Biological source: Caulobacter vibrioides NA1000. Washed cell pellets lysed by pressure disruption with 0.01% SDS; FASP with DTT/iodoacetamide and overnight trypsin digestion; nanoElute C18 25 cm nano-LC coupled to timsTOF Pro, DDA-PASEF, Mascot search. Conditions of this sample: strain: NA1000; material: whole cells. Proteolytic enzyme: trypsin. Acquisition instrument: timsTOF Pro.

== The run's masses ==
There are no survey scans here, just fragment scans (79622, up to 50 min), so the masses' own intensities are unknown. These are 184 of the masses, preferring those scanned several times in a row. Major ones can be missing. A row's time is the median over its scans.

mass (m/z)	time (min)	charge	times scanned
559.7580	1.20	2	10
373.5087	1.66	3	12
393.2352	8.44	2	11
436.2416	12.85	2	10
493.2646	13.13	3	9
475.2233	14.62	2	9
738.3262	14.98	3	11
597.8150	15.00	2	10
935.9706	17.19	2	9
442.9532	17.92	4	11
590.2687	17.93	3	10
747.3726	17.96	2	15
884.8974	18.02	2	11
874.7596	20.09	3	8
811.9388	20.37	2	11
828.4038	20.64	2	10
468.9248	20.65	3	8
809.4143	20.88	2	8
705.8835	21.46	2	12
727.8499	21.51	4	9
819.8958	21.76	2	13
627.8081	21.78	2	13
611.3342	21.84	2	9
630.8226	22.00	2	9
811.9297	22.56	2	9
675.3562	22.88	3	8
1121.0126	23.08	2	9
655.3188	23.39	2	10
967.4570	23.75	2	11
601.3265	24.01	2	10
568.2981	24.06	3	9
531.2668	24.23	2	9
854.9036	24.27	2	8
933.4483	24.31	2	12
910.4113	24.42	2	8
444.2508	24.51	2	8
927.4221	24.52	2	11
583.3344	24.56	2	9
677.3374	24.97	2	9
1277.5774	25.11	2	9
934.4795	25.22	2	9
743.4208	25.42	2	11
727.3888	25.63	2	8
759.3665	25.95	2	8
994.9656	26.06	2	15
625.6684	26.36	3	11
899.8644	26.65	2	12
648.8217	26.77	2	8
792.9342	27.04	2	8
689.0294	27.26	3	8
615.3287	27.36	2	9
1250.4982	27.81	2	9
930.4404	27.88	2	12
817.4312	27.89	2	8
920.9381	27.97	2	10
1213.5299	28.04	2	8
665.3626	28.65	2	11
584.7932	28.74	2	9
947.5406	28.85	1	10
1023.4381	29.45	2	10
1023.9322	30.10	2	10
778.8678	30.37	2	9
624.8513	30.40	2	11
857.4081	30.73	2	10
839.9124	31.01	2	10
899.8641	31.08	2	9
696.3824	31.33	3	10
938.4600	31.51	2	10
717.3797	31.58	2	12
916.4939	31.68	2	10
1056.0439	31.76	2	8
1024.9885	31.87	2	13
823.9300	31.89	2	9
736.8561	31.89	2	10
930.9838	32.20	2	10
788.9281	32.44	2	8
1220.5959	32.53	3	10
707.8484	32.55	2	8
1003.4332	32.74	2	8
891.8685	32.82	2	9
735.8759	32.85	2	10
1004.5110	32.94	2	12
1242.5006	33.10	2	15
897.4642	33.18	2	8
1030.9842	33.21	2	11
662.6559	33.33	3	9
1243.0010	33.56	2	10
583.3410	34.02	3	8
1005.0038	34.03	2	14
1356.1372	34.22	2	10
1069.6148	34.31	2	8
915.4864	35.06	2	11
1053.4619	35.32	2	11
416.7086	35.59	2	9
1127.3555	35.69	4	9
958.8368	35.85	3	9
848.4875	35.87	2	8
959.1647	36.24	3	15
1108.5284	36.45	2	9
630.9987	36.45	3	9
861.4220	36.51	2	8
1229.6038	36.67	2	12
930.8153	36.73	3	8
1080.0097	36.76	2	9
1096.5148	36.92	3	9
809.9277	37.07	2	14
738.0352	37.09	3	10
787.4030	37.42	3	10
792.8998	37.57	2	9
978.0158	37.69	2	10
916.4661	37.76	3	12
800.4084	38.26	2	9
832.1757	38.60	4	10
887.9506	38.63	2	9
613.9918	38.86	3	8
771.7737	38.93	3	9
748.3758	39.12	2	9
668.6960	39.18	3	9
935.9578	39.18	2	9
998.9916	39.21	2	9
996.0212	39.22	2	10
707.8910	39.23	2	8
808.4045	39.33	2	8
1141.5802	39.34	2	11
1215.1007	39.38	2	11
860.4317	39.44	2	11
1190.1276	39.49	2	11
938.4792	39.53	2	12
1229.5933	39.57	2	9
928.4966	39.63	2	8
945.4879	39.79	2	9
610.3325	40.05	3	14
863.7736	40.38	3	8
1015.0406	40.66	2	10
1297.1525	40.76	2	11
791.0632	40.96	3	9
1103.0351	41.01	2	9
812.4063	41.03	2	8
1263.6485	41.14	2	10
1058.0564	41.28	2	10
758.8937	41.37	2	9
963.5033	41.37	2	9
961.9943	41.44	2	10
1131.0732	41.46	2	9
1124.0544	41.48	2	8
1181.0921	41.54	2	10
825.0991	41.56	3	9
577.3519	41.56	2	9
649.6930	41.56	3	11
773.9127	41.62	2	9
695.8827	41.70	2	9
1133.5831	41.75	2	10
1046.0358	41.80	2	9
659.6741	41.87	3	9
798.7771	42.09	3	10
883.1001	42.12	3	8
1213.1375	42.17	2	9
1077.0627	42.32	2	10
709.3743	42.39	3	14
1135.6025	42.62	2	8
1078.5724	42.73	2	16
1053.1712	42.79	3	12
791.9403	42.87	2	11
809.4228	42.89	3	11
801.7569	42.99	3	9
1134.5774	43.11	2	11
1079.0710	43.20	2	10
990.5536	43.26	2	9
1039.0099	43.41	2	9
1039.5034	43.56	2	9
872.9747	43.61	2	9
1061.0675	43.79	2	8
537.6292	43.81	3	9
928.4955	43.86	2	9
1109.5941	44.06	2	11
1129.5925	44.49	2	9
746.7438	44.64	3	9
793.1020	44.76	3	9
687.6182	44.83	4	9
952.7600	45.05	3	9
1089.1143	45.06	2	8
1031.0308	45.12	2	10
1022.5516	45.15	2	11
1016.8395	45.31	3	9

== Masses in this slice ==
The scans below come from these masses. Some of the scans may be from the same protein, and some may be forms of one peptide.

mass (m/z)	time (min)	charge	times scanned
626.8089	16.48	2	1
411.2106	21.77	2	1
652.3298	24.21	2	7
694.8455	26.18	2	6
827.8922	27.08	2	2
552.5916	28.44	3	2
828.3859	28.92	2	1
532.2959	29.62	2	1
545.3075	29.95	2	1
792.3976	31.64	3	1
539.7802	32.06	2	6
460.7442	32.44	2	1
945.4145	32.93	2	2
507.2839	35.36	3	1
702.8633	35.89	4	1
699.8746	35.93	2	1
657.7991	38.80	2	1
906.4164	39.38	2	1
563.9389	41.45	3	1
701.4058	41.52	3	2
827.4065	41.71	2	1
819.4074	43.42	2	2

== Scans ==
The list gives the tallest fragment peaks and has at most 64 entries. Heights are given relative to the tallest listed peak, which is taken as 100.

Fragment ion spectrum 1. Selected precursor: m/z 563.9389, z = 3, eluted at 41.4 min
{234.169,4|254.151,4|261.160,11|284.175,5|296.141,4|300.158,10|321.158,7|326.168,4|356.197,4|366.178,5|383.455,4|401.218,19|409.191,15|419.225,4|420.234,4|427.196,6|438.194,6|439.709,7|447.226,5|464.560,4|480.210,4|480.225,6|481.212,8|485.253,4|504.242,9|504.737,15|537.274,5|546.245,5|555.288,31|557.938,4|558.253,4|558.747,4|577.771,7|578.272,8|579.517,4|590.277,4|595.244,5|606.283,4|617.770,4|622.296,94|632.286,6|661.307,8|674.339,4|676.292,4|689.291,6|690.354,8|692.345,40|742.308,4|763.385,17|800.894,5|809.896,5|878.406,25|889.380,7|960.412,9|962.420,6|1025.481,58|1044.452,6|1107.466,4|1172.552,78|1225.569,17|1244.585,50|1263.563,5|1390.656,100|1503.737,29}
ID: ADLFAFFDAHGVDHK
Estimated confidence: almost certain
Could also be: none in contention
Source protein: RNA-binding protein ProXp-ala (CCNA_00110, A0A0H3C2S2)
Annotated peaks: 261.160 is internal LF, 284.175 is y2, 300.158 is b3, 439.709 is y8^2, 447.226 is b4, 481.212 is internal AFFD, 504.242 is y9-H2O^2, 504.737 is y9-NH3^2, 537.274 is y5-H2O, 555.288 is y5, 557.938 is prec-H2O^3, 577.771 is y10-H2O^2, 578.272 is y10-NH3^2, 622.296 is y11^2, 674.339 is y6-H2O, 692.345 is y6, 763.385 is y7, 809.896 is y14^2, 878.406 is y8, 1025.481 is y9, 1172.552 is y10, 1225.569 is y11-H2O, 1390.656 is y12, 1503.737 is y13

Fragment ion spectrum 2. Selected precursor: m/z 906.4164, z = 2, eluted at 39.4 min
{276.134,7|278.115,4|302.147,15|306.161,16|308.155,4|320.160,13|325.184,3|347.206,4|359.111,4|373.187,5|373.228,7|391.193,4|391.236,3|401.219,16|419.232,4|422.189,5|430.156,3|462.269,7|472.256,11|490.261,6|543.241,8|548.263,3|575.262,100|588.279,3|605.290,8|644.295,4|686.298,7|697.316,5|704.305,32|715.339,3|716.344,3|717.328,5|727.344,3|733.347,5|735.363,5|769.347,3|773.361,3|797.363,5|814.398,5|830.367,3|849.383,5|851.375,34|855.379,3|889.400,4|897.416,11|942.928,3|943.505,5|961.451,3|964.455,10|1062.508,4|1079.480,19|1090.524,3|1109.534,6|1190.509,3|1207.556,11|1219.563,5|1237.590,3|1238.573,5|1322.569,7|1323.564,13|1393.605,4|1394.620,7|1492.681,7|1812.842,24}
ID: FATVADQDLFEPGDMR
Estimated confidence: almost certain
Could also be: none in contention
Source protein: tRNA 5-methylaminomethyl-2-thiouridine biosynthesis bifunctional protein MnmC (mnmC, Q9AA58)
Annotated peaks: 302.147 is b3-H2O, 306.161 is y2, 320.160 is b3, 391.236 is a4, 401.219 is b4-H2O, 419.232 is b4, 430.156 is internal ADQD, 462.269 is a5, 472.256 is b5-H2O, 490.261 is b5, 575.262 is y5, 605.290 is b6, 686.298 is y6-H2O, 697.316 is y12^2, 704.305 is y6, 715.339 is b7-H2O, 733.347 is b7, 797.363 is y14^2, 830.367 is b8-H2O, 851.375 is y7, 897.416 is prec-H2O^2, 961.451 is b9, 964.455 is y8, 1079.480 is y9, 1090.524 is b10-H2O, 1190.509 is y10-NH3, 1207.556 is y10, 1219.563 is b11-H2O, 1237.590 is b11, 1322.569 is y11, 1393.605 is y12, 1394.620 is y12 isotope, 1492.681 is y13

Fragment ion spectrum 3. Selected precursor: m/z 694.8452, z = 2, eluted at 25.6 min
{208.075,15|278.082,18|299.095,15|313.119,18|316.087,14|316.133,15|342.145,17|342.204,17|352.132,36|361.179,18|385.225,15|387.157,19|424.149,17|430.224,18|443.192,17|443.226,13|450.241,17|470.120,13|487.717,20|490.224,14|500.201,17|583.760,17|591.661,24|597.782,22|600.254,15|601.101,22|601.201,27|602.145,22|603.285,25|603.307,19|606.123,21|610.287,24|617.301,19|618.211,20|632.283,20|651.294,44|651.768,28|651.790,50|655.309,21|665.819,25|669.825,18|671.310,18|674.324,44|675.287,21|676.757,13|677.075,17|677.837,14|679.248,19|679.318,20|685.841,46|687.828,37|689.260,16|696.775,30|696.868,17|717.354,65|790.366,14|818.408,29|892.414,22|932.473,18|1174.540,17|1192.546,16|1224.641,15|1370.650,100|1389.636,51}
ID: QNSGALTNIEADR
Estimated confidence: almost certain
Could also be: none in contention
Source protein: Uncharacterized protein (CCNA_01119, A0A0H3C7C6)
Annotated peaks: 313.119 is b3-NH3, 361.179 is y3, 387.157 is b4, 490.224 is y4, 603.307 is y5, 655.309 is b7-NH3, 685.841 is prec-H2O^2, 717.354 is y6, 818.408 is y7

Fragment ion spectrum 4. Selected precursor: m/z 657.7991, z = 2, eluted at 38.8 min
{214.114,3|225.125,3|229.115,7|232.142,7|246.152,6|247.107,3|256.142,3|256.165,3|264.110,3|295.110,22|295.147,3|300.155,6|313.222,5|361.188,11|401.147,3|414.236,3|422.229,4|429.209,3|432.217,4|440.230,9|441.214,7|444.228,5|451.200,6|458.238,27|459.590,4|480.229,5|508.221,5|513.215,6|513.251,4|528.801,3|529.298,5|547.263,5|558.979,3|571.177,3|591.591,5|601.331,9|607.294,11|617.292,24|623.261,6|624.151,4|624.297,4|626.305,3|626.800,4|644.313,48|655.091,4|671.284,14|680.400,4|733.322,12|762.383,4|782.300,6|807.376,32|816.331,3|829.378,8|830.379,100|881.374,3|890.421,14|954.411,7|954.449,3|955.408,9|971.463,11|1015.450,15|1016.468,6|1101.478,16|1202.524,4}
ID: GGVFM[Oxidation]YPWDAR
Estimated confidence: almost certain
Could also be: none in contention
Source protein: Fructose-1,6-bisphosphatase class 1 (fbp, Q9A8G9)
Annotated peaks: 246.152 is y2, 361.188 is b4, 451.200 is internal GVFM[Oxidation], 480.229 is a5, 508.221 is b5, 547.263 is y4, 626.305 is y5-H2O, 644.313 is y5, 671.284 is b6, 807.376 is y6, 890.421 is b8-CH4SO, 954.411 is b8, 1101.478 is y8
Likely interfering peptide: LDAWPDWAEGR/2 at m/z 658.30, with 300.155 is b3, 432.217 is y4, 733.322 is y6, 830.379 is y7, 1202.524 is y10

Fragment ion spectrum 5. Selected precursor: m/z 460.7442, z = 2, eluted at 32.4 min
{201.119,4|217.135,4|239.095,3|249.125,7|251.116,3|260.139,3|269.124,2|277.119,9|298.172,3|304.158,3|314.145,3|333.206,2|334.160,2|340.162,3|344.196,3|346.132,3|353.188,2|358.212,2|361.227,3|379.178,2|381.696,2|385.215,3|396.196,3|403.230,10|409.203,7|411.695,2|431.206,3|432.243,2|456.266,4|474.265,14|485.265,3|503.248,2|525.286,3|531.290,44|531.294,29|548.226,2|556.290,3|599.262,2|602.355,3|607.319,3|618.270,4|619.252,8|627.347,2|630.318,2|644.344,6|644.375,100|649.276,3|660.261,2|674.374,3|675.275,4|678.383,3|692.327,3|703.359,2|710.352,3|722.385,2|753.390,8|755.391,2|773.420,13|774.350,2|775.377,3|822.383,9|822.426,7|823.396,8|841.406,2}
ID: FEIGAVER
Estimated confidence: almost certain
Could also be: none in contention
Source protein: Protein-glutamate methylesterase/protein-glutamine glutaminase 1 (cheB1, O87717)
Annotated peaks: 249.125 is a2, 277.119 is b2, 304.158 is y2, 385.215 is y3-H2O, 403.230 is y3, 474.265 is y4, 531.290 is y5, 627.347 is y6-NH3, 644.375 is y6, 773.420 is y7

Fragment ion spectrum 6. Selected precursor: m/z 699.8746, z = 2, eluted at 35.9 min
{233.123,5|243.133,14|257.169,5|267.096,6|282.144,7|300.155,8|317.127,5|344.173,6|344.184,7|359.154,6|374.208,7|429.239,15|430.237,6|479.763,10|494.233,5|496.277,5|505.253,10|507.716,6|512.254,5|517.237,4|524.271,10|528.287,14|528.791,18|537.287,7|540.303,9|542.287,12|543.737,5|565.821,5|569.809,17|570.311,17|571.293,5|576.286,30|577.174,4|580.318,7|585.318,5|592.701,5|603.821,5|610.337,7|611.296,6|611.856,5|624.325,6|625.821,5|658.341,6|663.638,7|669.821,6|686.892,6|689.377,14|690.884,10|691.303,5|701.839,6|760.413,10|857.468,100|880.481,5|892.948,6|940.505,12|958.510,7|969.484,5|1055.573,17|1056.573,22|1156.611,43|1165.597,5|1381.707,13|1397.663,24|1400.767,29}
ID: LETPTPALAMAGAR
Estimated confidence: almost certain
Could also be: none in contention
Source protein: tRNA 5-methylaminomethyl-2-thiouridine biosynthesis bifunctional protein MnmC (mnmC, Q9AA58)
Annotated peaks: 243.133 is b2, 282.144 is internal TPT-H2O, 300.155 is internal TPT, 344.184 is b3, 374.208 is y4, 429.239 is y9^2, 479.763 is y10^2, 505.253 is y5, 524.271 is b5-H2O, 528.287 is y11^2, 528.791 is y11^2 isotope, 542.287 is b5, 569.809 is y12-H2O^2, 570.311 is y12-H2O^2 isotope, 576.286 is y6, 689.377 is y7, 760.413 is y8, 857.468 is y9, 940.505 is y10-H2O, 958.510 is y10, 1055.573 is y11, 1156.611 is y12

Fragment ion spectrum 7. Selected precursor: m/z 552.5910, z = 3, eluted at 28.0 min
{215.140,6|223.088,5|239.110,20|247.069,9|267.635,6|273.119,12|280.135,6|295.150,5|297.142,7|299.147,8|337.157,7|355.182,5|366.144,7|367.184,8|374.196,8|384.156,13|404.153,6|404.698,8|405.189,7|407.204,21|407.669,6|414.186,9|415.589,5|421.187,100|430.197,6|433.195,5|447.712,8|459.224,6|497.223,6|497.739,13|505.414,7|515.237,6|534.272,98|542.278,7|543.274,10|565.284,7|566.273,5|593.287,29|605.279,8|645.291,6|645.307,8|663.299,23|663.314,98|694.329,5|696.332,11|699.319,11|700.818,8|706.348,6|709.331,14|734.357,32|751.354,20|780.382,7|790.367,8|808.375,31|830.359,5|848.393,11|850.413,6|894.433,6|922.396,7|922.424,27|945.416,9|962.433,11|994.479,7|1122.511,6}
ID: THPAWTGGNAQ[Deamidated]LMDR
Estimated confidence: almost certain
Could also be: none in contention
Source protein: Large ribosomal subunit protein bL31 (rpmE, B8H4M5)
Annotated peaks: 239.110 is b2, 267.635 is y4^2, 273.119 is y2-NH3, 297.142 is b5^2, 404.153 is y3-NH3, 404.698 is b8^2, 407.204 is b4, 421.187 is y3, 497.223 is b10^2, 534.272 is y4, 593.287 is b5, 645.307 is y5-H2O, 663.314 is y5, 694.329 is b6, 700.818 is y13-NH3^2, 709.331 is y13^2, 734.357 is y6, 751.354 is b7, 780.382 is a8, 790.367 is b8-H2O, 808.375 is b8, 848.393 is y7, 922.424 is b9, 945.416 is y9-NH3, 962.433 is y9, 1122.511 is b11

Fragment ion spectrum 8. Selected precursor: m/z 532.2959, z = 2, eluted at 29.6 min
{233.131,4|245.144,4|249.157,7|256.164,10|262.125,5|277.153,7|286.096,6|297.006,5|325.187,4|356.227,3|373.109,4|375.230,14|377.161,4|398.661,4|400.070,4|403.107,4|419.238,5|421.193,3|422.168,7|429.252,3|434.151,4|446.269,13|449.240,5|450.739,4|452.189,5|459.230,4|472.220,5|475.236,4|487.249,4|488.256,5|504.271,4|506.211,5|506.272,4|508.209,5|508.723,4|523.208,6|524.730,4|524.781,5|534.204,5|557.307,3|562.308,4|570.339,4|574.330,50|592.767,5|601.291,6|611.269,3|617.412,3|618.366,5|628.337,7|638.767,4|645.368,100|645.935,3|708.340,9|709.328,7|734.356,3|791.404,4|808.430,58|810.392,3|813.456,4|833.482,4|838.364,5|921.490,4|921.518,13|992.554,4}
ID: AALYAQALSR
Estimated confidence: almost certain
Could also be: none in contention
Source protein: tRNA 5-methylaminomethyl-2-thiouridine biosynthesis bifunctional protein MnmC (mnmC, Q9AA58)
Annotated peaks: 249.157 is internal LY-CO, 256.164 is b3, 277.153 is internal LY, 375.230 is y3, 429.252 is y4-NH3, 446.269 is y4, 557.307 is y5-NH3, 574.330 is y5, 601.291 is b6-NH3, 628.337 is y6-NH3, 645.368 is y6, 791.404 is y7-NH3, 808.430 is y7, 921.518 is y8, 992.554 is y9

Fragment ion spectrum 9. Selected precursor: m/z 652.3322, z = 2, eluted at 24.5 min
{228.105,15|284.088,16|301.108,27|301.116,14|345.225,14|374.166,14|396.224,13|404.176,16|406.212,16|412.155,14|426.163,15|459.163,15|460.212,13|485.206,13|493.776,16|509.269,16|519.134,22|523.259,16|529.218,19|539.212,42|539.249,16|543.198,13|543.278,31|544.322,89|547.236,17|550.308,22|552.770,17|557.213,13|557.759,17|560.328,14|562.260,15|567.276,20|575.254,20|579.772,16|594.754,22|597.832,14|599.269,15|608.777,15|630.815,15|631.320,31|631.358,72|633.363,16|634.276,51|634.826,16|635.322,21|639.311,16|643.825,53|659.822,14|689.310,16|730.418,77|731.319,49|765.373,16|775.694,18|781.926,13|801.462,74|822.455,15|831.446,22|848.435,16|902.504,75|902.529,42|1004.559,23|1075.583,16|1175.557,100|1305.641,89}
ID: NDATTAVSQAGLR
Estimated confidence: almost certain
Could also be: none in contention
Source protein: RNA-binding protein ProXp-ala (CCNA_00110, A0A0H3C2S2)
Annotated peaks: 284.088 is b3-NH3, 301.116 is b3, 345.225 is y3, 485.206 is b5-H2O, 493.776 is y10-NH3^2, 544.322 is y5, 557.213 is b6-NH3, 631.358 is y6, 643.825 is prec-NH3^2, 730.418 is y7, 801.462 is y8, 902.504 is y9

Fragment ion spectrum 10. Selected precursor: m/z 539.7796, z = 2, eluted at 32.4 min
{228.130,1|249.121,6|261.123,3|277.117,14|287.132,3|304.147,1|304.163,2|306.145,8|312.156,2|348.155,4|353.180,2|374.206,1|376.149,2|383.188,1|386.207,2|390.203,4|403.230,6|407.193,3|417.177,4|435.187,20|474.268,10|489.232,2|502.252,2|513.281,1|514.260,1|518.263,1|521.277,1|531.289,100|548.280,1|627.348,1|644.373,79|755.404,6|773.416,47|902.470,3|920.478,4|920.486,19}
Against scan 5, this peptide measures about 158.07 Da heavier. Shared peaks include that scan's y2, y3, y4, y5, y6 and y7. Moved by the same mass: scan 5's b2 to 435.187 (b4 here).
ID: SAFEIGAVER
Estimated confidence: almost certain
Could also be: none in contention
Source protein: Protein-glutamate methylesterase/protein-glutamine glutaminase 1 (cheB1, O87717)
Annotated peaks: 277.117 is internal FE, 287.132 is y2-NH3, 304.163 is y2, 306.145 is b3, 348.155 is internal AFE, 386.207 is y3-NH3, 390.203 is internal FEI, 403.230 is y3, 407.193 is a4, 417.177 is b4-H2O, 435.187 is b4, 474.268 is y4, 513.281 is y5-H2O, 514.260 is y5-NH3, 531.289 is y5, 627.348 is y6-NH3, 644.373 is y6, 755.404 is y7-H2O, 773.416 is y7, 902.470 is y8-H2O, 920.486 is y8

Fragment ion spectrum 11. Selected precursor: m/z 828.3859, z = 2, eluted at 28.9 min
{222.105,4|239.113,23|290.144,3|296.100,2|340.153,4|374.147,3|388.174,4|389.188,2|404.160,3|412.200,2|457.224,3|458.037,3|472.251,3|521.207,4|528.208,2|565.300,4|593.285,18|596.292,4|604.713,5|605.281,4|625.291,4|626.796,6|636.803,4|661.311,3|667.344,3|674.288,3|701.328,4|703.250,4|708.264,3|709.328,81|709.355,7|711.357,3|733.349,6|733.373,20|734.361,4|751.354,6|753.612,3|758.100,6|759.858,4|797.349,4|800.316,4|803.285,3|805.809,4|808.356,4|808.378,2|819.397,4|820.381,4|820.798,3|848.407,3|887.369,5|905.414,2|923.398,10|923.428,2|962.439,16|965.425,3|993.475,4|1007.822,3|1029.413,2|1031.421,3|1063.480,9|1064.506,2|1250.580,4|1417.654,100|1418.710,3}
Same neutral mass as scan 7, in a different charge state. A modification may sit on another residue here, which would move the fragments between the two sites. Recurring here: scan 7's b2, b5, b7, b8, y7, y9 and y13^2.
ID: THPAWTGGN[Deamidated]AQLMDR
Estimated confidence: almost certain
Could also be: none in contention
Source protein: Large ribosomal subunit protein bL31 (rpmE, B8H4M5)
Annotated peaks: 239.113 is b2, 290.144 is y2, 389.188 is b4-H2O, 404.160 is y3-NH3, 593.285 is b5, 625.291 is y11^2, 709.328 is y13^2, 733.349 is b7-H2O, 733.373 is y6, 751.354 is b7, 808.378 is b8, 848.407 is y7, 905.414 is y8, 923.398 is b9, 962.439 is y9, 1063.480 is y10, 1417.654 is y13

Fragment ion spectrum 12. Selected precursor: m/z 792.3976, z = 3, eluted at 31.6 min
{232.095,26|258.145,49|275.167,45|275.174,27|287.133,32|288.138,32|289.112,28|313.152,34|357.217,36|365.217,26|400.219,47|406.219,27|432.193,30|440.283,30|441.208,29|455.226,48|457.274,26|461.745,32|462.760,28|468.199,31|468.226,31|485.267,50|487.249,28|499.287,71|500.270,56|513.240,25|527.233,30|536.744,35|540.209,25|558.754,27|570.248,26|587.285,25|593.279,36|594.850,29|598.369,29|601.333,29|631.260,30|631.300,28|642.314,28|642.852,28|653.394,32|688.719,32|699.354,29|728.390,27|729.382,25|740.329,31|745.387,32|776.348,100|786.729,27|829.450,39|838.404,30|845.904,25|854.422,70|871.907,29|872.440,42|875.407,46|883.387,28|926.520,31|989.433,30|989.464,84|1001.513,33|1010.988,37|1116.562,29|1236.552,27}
ID: VVASGALSGSLGAAGSTNVQDEEQK
Estimated confidence: highly likely
Could also be: none in contention
Source protein: Fructose-1,6-bisphosphatase class 1 (fbp, Q9A8G9)
Annotated peaks: 232.095 is internal SGS, 258.145 is y2-NH3, 275.174 is y2, 357.217 is b4, 598.369 is b7, 631.260 is y5-NH3, 776.348 is y6, 786.729 is prec-NH3^3, 829.450 is b10, 845.904 is y17^2, 875.407 is y7, 989.464 is y8

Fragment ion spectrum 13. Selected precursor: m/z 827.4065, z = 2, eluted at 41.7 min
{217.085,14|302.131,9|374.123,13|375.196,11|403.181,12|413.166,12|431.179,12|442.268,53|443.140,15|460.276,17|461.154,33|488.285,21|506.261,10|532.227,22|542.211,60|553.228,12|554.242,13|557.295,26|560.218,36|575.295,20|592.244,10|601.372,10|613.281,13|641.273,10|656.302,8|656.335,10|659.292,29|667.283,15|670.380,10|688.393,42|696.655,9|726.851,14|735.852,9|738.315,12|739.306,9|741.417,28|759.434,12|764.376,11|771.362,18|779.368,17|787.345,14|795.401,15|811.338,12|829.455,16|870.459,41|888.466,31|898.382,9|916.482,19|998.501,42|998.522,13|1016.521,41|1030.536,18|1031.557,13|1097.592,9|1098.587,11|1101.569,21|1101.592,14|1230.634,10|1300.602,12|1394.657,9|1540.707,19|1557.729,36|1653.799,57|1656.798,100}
ID: LM[Oxidation]YEANPMSLLAER
Estimated confidence: almost certain
Could also be: none in contention
Source protein: Fructose-1,6-bisphosphatase class 1 (fbp, Q9A8G9)
Annotated peaks: 375.196 is y3, 488.285 is y4, 553.228 is b4, 601.372 is y5, 670.380 is y6-H2O, 688.393 is y6, 738.315 is b6, 771.362 is b7-CH4SO, 795.401 is prec-CH4SO^2, 916.482 is y8, 1030.536 is y9, 1101.569 is y10, 1230.634 is y11, 1540.707 is y13, 1653.799 is prec

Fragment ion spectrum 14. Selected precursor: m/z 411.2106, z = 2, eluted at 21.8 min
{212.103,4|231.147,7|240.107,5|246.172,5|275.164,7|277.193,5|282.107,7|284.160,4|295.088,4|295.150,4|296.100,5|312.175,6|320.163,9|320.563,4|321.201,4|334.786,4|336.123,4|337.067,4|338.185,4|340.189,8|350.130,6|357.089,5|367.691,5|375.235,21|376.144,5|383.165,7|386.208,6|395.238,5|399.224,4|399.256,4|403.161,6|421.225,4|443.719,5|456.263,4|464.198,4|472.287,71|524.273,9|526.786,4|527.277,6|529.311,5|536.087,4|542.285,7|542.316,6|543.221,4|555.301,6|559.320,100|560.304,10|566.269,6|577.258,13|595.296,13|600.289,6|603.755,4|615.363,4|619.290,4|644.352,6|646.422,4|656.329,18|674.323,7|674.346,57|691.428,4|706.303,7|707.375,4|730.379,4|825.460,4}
ID: FDSPVTR
Estimated confidence: almost certain
Could also be: none in contention
Source protein: tRNA 5-methylaminomethyl-2-thiouridine biosynthesis bifunctional protein MnmC (mnmC, Q9AA58)
Annotated peaks: 284.160 is internal SPV, 350.130 is b3, 375.235 is y3, 472.287 is y4, 559.320 is y5, 674.346 is y6

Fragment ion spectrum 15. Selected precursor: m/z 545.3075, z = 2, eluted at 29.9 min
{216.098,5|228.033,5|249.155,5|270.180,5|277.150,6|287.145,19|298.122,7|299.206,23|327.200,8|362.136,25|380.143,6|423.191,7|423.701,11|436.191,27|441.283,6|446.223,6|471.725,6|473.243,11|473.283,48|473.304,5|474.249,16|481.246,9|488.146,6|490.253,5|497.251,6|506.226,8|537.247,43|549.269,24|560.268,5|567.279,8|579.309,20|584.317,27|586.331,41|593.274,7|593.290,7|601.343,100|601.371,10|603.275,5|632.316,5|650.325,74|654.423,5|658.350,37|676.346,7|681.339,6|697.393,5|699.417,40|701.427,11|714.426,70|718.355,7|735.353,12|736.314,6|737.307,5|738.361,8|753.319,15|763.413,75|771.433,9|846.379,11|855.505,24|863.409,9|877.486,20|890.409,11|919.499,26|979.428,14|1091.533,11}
ID: AVGVILTGM[Oxidation]GR
Estimated confidence: almost certain
Could also be: none in contention
Source protein: Protein-glutamate methylesterase/protein-glutamine glutaminase 1 (cheB1, O87717)
Annotated peaks: 270.180 is internal GVI, 299.206 is a4, 327.200 is b4, 436.191 is y4, 473.243 is y5-CH4SO, 537.247 is y5, 586.331 is y6-CH4SO, 632.316 is y6-H2O, 650.325 is y6, 654.423 is b7, 763.413 is y7, 855.505 is y9-CH4SO, 919.499 is y9

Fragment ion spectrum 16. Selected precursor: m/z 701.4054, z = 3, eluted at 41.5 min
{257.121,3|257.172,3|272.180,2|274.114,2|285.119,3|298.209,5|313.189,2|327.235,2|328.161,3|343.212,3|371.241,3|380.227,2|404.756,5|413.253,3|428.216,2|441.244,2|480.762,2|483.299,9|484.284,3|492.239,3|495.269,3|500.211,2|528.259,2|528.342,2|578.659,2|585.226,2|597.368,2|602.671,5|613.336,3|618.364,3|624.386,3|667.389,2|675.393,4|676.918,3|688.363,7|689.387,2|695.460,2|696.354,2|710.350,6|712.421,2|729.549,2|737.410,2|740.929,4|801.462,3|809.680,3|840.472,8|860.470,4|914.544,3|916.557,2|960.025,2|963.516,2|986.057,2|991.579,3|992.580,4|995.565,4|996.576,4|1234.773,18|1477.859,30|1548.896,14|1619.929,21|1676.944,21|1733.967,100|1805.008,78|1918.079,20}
ID: LALAGGAAGADLLAEAPLRPVR
Estimated confidence: almost certain
Could also be: none in contention
Source protein: tRNA 5-methylaminomethyl-2-thiouridine biosynthesis bifunctional protein MnmC (mnmC, Q9AA58)
Annotated peaks: 298.209 is b3, 313.189 is internal ALAG, 371.241 is y3, 404.756 is y7^2, 483.299 is b6, 675.393 is y12^2, 801.462 is y16-H2O^2, 963.516 is b12-H2O, 986.057 is y21-H2O^2, 991.579 is y9-NH3, 992.580 is y9-NH3 isotope, 1234.773 is y11, 1477.859 is y14, 1548.896 is y15, 1619.929 is y16, 1676.944 is y17, 1733.967 is y18, 1805.008 is y19, 1918.079 is y20

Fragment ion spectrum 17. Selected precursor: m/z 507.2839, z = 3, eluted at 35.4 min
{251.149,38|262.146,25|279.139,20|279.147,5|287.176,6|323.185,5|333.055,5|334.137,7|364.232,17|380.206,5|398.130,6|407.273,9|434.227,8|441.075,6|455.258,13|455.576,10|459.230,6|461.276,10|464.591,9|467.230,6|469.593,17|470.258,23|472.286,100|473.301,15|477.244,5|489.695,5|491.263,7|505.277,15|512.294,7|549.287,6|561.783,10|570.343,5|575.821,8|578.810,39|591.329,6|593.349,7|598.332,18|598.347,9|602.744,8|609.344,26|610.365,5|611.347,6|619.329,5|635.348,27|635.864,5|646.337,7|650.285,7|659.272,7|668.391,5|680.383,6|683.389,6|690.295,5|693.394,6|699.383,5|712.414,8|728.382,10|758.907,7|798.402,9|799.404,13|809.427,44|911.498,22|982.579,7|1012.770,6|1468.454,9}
ID: LHIFSIEAHPLSR
Estimated confidence: almost certain
Could also be: none in contention
Source protein: tRNA 5-methylaminomethyl-2-thiouridine biosynthesis bifunctional protein MnmC (mnmC, Q9AA58)
Annotated peaks: 251.149 is b2, 262.146 is y2, 364.232 is b3, 455.258 is y4-NH3, 461.276 is internal IFSI, 472.286 is y4, 505.277 is y9^2, 578.810 is y10^2, 591.329 is y5-H2O, 598.332 is b5, 609.344 is y5, 635.348 is y11^2, 680.383 is y6, 809.427 is y7, 911.498 is b8

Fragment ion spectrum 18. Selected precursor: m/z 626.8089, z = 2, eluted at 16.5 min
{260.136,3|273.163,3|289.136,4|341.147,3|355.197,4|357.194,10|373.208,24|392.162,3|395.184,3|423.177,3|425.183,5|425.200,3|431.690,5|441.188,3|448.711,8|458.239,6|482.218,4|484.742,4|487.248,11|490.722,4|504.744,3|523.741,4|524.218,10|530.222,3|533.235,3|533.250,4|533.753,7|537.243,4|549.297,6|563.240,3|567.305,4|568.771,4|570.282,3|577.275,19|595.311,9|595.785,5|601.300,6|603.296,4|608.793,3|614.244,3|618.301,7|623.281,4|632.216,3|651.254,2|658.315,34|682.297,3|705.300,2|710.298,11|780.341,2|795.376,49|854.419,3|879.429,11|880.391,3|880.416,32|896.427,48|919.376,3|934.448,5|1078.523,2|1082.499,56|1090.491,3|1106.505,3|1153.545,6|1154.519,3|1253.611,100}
ID: not identified

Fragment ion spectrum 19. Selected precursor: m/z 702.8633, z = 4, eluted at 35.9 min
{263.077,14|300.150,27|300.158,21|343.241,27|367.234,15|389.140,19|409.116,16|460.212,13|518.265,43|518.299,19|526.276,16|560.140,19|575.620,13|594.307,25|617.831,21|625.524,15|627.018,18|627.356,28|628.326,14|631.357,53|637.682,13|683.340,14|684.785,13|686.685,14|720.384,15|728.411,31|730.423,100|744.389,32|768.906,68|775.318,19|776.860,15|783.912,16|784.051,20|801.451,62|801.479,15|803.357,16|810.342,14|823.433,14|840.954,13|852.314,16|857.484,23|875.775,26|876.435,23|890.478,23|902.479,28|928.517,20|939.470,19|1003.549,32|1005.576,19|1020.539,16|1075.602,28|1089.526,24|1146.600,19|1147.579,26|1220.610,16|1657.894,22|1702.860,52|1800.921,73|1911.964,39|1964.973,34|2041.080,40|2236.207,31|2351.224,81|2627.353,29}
Compared with scan 9, the neutral mass is about 1504.77 Da heavier. The peaks in common include scan 9's y6, y7 and y8.
ID: ALADSDPVNFHPLKNDATTAVSQAGLR
Estimated confidence: highly likely
Could also be: none in contention
Source protein: RNA-binding protein ProXp-ala (CCNA_00110, A0A0H3C2S2)
Annotated peaks: 300.158 is internal LAD, 631.357 is y6, 730.423 is y7, 744.389 is b14-H2O^2, 801.451 is y8, 1003.549 is y10, 1020.539 is y19^2, 1089.526 is b21^2, 2236.207 is y21, 2351.224 is y22

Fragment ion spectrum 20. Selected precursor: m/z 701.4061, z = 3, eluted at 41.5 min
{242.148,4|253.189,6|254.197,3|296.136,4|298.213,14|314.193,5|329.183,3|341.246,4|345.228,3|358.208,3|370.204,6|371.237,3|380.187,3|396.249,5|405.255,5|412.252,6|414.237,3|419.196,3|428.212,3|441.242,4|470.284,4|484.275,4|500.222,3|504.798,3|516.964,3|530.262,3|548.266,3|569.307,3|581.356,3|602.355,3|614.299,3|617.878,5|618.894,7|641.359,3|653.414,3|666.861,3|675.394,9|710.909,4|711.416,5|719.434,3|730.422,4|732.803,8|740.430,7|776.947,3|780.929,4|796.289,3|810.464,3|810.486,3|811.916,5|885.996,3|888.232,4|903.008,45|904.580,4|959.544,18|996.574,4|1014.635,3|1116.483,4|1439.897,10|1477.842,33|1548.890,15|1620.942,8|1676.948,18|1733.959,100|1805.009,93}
Same precursor as scan 16 and at about the same time. The peaks in common include scan 16's b3, y3, y12^2, y14, y15, y17, y18 and y19.
ID: LALAGGAAGADLLAEAPLRPVR
Estimated confidence: almost certain
Could also be: none in contention
Source protein: tRNA 5-methylaminomethyl-2-thiouridine biosynthesis bifunctional protein MnmC (mnmC, Q9AA58)
Annotated peaks: 242.148 is internal LAG, 298.213 is b3, 371.237 is y3, 396.249 is y7-NH3^2, 504.798 is y9^2, 617.878 is y11^2, 675.394 is y12^2, 710.909 is y13^2, 711.416 is y13^2 isotope, 730.422 is y14-H2O^2, 810.464 is y16^2, 903.008 is y19^2, 959.544 is y20^2, 1477.842 is y14, 1548.890 is y15, 1676.948 is y17, 1733.959 is y18, 1805.009 is y19

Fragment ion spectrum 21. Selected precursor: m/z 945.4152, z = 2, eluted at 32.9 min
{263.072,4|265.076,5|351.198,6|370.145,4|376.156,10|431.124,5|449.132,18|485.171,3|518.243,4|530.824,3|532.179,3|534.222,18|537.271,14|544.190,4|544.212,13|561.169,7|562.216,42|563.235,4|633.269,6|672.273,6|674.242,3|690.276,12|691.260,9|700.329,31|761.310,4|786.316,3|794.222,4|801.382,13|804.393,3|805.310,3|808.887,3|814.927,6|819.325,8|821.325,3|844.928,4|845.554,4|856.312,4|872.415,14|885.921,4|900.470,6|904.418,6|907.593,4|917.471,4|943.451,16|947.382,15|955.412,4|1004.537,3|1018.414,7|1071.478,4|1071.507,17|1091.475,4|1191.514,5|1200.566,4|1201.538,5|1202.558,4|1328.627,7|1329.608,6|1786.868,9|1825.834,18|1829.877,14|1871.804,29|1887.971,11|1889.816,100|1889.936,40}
ID: GEM[Oxidation]DIQEQAATYDAFGK
Estimated confidence: almost certain
Could also be: none in contention
Source protein: Aa3 type cytochrome c oxidase subunit IV-related protein (CCNA_03415, A0A0H3CD18)
Annotated peaks: 351.198 is y3, 376.156 is internal M[Oxidation]DI, 431.124 is b4-H2O, 449.132 is b4, 534.222 is a5, 537.271 is y5, 544.212 is b5-H2O, 562.216 is b5, 672.273 is b6-H2O, 690.276 is b6, 700.329 is y6, 801.382 is y7, 819.325 is b7, 872.415 is y8, 943.451 is y9, 947.382 is b8, 1018.414 is b9, 1071.507 is y10, 1200.566 is y11, 1328.627 is y12, 1889.816 is prec

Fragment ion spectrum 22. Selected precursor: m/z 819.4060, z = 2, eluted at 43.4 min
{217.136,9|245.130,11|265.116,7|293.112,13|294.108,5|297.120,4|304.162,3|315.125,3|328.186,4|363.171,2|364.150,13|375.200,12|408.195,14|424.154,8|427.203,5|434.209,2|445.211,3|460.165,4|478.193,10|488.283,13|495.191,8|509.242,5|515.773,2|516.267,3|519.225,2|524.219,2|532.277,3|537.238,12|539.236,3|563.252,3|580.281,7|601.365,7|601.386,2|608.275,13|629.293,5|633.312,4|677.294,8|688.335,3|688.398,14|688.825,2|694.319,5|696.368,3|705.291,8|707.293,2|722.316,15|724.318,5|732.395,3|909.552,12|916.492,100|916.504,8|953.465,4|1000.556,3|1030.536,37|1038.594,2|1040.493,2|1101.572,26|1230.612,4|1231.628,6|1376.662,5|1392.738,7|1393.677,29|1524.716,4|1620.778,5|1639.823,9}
Compared with scan 13, the neutral mass is about 16.00 Da lighter. Recurring here: scan 13's y3, y4, y5, y6, y8, y9, y10 and y11. Shifted by that mass: that scan's b4 to 537.238, b6 to 722.316, y13 to 1524.716.
ID: LMYEANPMSLLAER
Estimated confidence: almost certain
Could also be: none in contention
Source protein: Fructose-1,6-bisphosphatase class 1 (fbp, Q9A8G9)
Annotated peaks: 217.136 is a2, 245.130 is b2, 265.116 is internal YE-CO, 293.112 is internal YE, 304.162 is y2, 364.150 is internal YEA, 375.200 is y3, 408.195 is b3, 424.154 is internal MYE, 478.193 is internal YEAN, 488.283 is y4, 495.191 is internal MYEA, 509.242 is a4, 515.773 is y9^2, 519.225 is b4-H2O, 537.238 is b4, 580.281 is a5, 601.365 is y5, 608.275 is b5, 688.335 is y12-H2O^2, 688.398 is y6, 688.825 is y12-NH3^2, 694.319 is a6, 705.291 is b6-NH3, 722.316 is b6, 916.492 is y8, 1030.536 is y9, 1101.572 is y10, 1230.612 is y11, 1376.662 is y12-NH3, 1393.677 is y12, 1524.716 is y13

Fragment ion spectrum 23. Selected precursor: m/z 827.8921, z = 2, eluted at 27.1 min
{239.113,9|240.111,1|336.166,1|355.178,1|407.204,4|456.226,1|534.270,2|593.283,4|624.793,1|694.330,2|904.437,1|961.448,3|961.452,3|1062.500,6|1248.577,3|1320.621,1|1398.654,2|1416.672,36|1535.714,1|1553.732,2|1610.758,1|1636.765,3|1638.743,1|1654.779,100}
Against scan 7, the neutral mass is about 0.98 Da lighter. Recurring here: scan 7's b2, b4, b5, b6 and y4. Moved by the same mass: scan 7's y9 to 961.452.
ID: THPAWTGGNAQLMDR
Estimated confidence: almost certain
Could also be: none in contention
Source protein: Large ribosomal subunit protein bL31 (rpmE, B8H4M5)
Annotated peaks: 239.113 is b2, 336.166 is b3, 355.178 is internal PAW, 407.204 is b4, 456.226 is internal PAWT, 534.270 is y4, 593.283 is b5, 624.793 is y11^2, 694.330 is b6, 904.437 is y8, 961.452 is y9, 1062.500 is y10, 1248.577 is y11, 1398.654 is y13-H2O, 1416.672 is y13, 1535.714 is y14-H2O, 1553.732 is y14, 1654.779 is prec

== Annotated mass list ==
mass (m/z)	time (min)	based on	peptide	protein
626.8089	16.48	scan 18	not assigned	-
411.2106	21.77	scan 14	FDSPVTR	mnmC
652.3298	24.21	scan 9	NDATTAVSQAGLR	RNA-binding protein ProXp-ala (A0A0H3C2S2)
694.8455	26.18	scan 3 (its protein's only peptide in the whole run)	QNSGALTNIEADR	Uncharacterized protein (A0A0H3C7C6) (rests on one peptide)
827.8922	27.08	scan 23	THPAWTGGNAQLMDR	rpmE
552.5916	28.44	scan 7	THPAWTGGNAQ[Deamidated]LMDR	rpmE
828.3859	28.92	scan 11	THPAWTGGN[Deamidated]AQLMDR	rpmE
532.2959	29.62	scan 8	AALYAQALSR	mnmC
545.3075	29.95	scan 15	AVGVILTGM[Oxidation]GR	cheB1
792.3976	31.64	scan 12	VVASGALSGSLGAAGSTNVQDEEQK	fbp
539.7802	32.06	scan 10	SAFEIGAVER	cheB1
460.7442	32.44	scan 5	FEIGAVER	cheB1
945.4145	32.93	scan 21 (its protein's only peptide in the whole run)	GEM[Oxidation]DIQEQAATYDAFGK	Aa3 type cytochrome c oxidase subunit IV-related protein (A0A0H3CD18) (rests on one peptide)
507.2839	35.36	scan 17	LHIFSIEAHPLSR	mnmC
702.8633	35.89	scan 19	ALADSDPVNFHPLKNDATTAVSQAGLR	RNA-binding protein ProXp-ala (A0A0H3C2S2)
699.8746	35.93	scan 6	LETPTPALAMAGAR	mnmC
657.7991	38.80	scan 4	GGVFM[Oxidation]YPWDAR	fbp
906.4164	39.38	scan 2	FATVADQDLFEPGDMR	mnmC
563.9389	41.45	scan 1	ADLFAFFDAHGVDHK	RNA-binding protein ProXp-ala (A0A0H3C2S2)
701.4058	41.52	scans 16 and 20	LALAGGAAGADLLAEAPLRPVR	mnmC
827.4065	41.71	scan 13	LM[Oxidation]YEANPMSLLAER	fbp
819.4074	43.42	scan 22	LMYEANPMSLLAER	fbp

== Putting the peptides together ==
- Scans 1, 9 and 19: 3 peptides of RNA-binding protein ProXp-ala (CCNA_00110, A0A0H3C2S2). These scans cover residues 5-19 and 120-146 of its 168 residues.
- Scans 2, 6, 8, 14, 16, 17 and 20: 6 peptides of tRNA 5-methylaminomethyl-2-thiouridine biosynthesis bifunctional protein MnmC (mnmC, Q9AA58). These scans cover residues 86-98, 298-307, 337-352, 363-376, 422-443 and 582-588 of its 591 residues.
- Scans 4, 12, 13 and 22: 3 peptides of Fructose-1,6-bisphosphatase class 1 (fbp, Q9A8G9). These scans cover residues 48-72, 259-269 and 279-292 of its 336 residues.
- Scans 5, 10 and 15: 3 peptides of Protein-glutamate methylesterase/protein-glutamine glutaminase 1 (cheB1, O87717). These scans cover residues 274-284 and 316-325 of its 344 residues.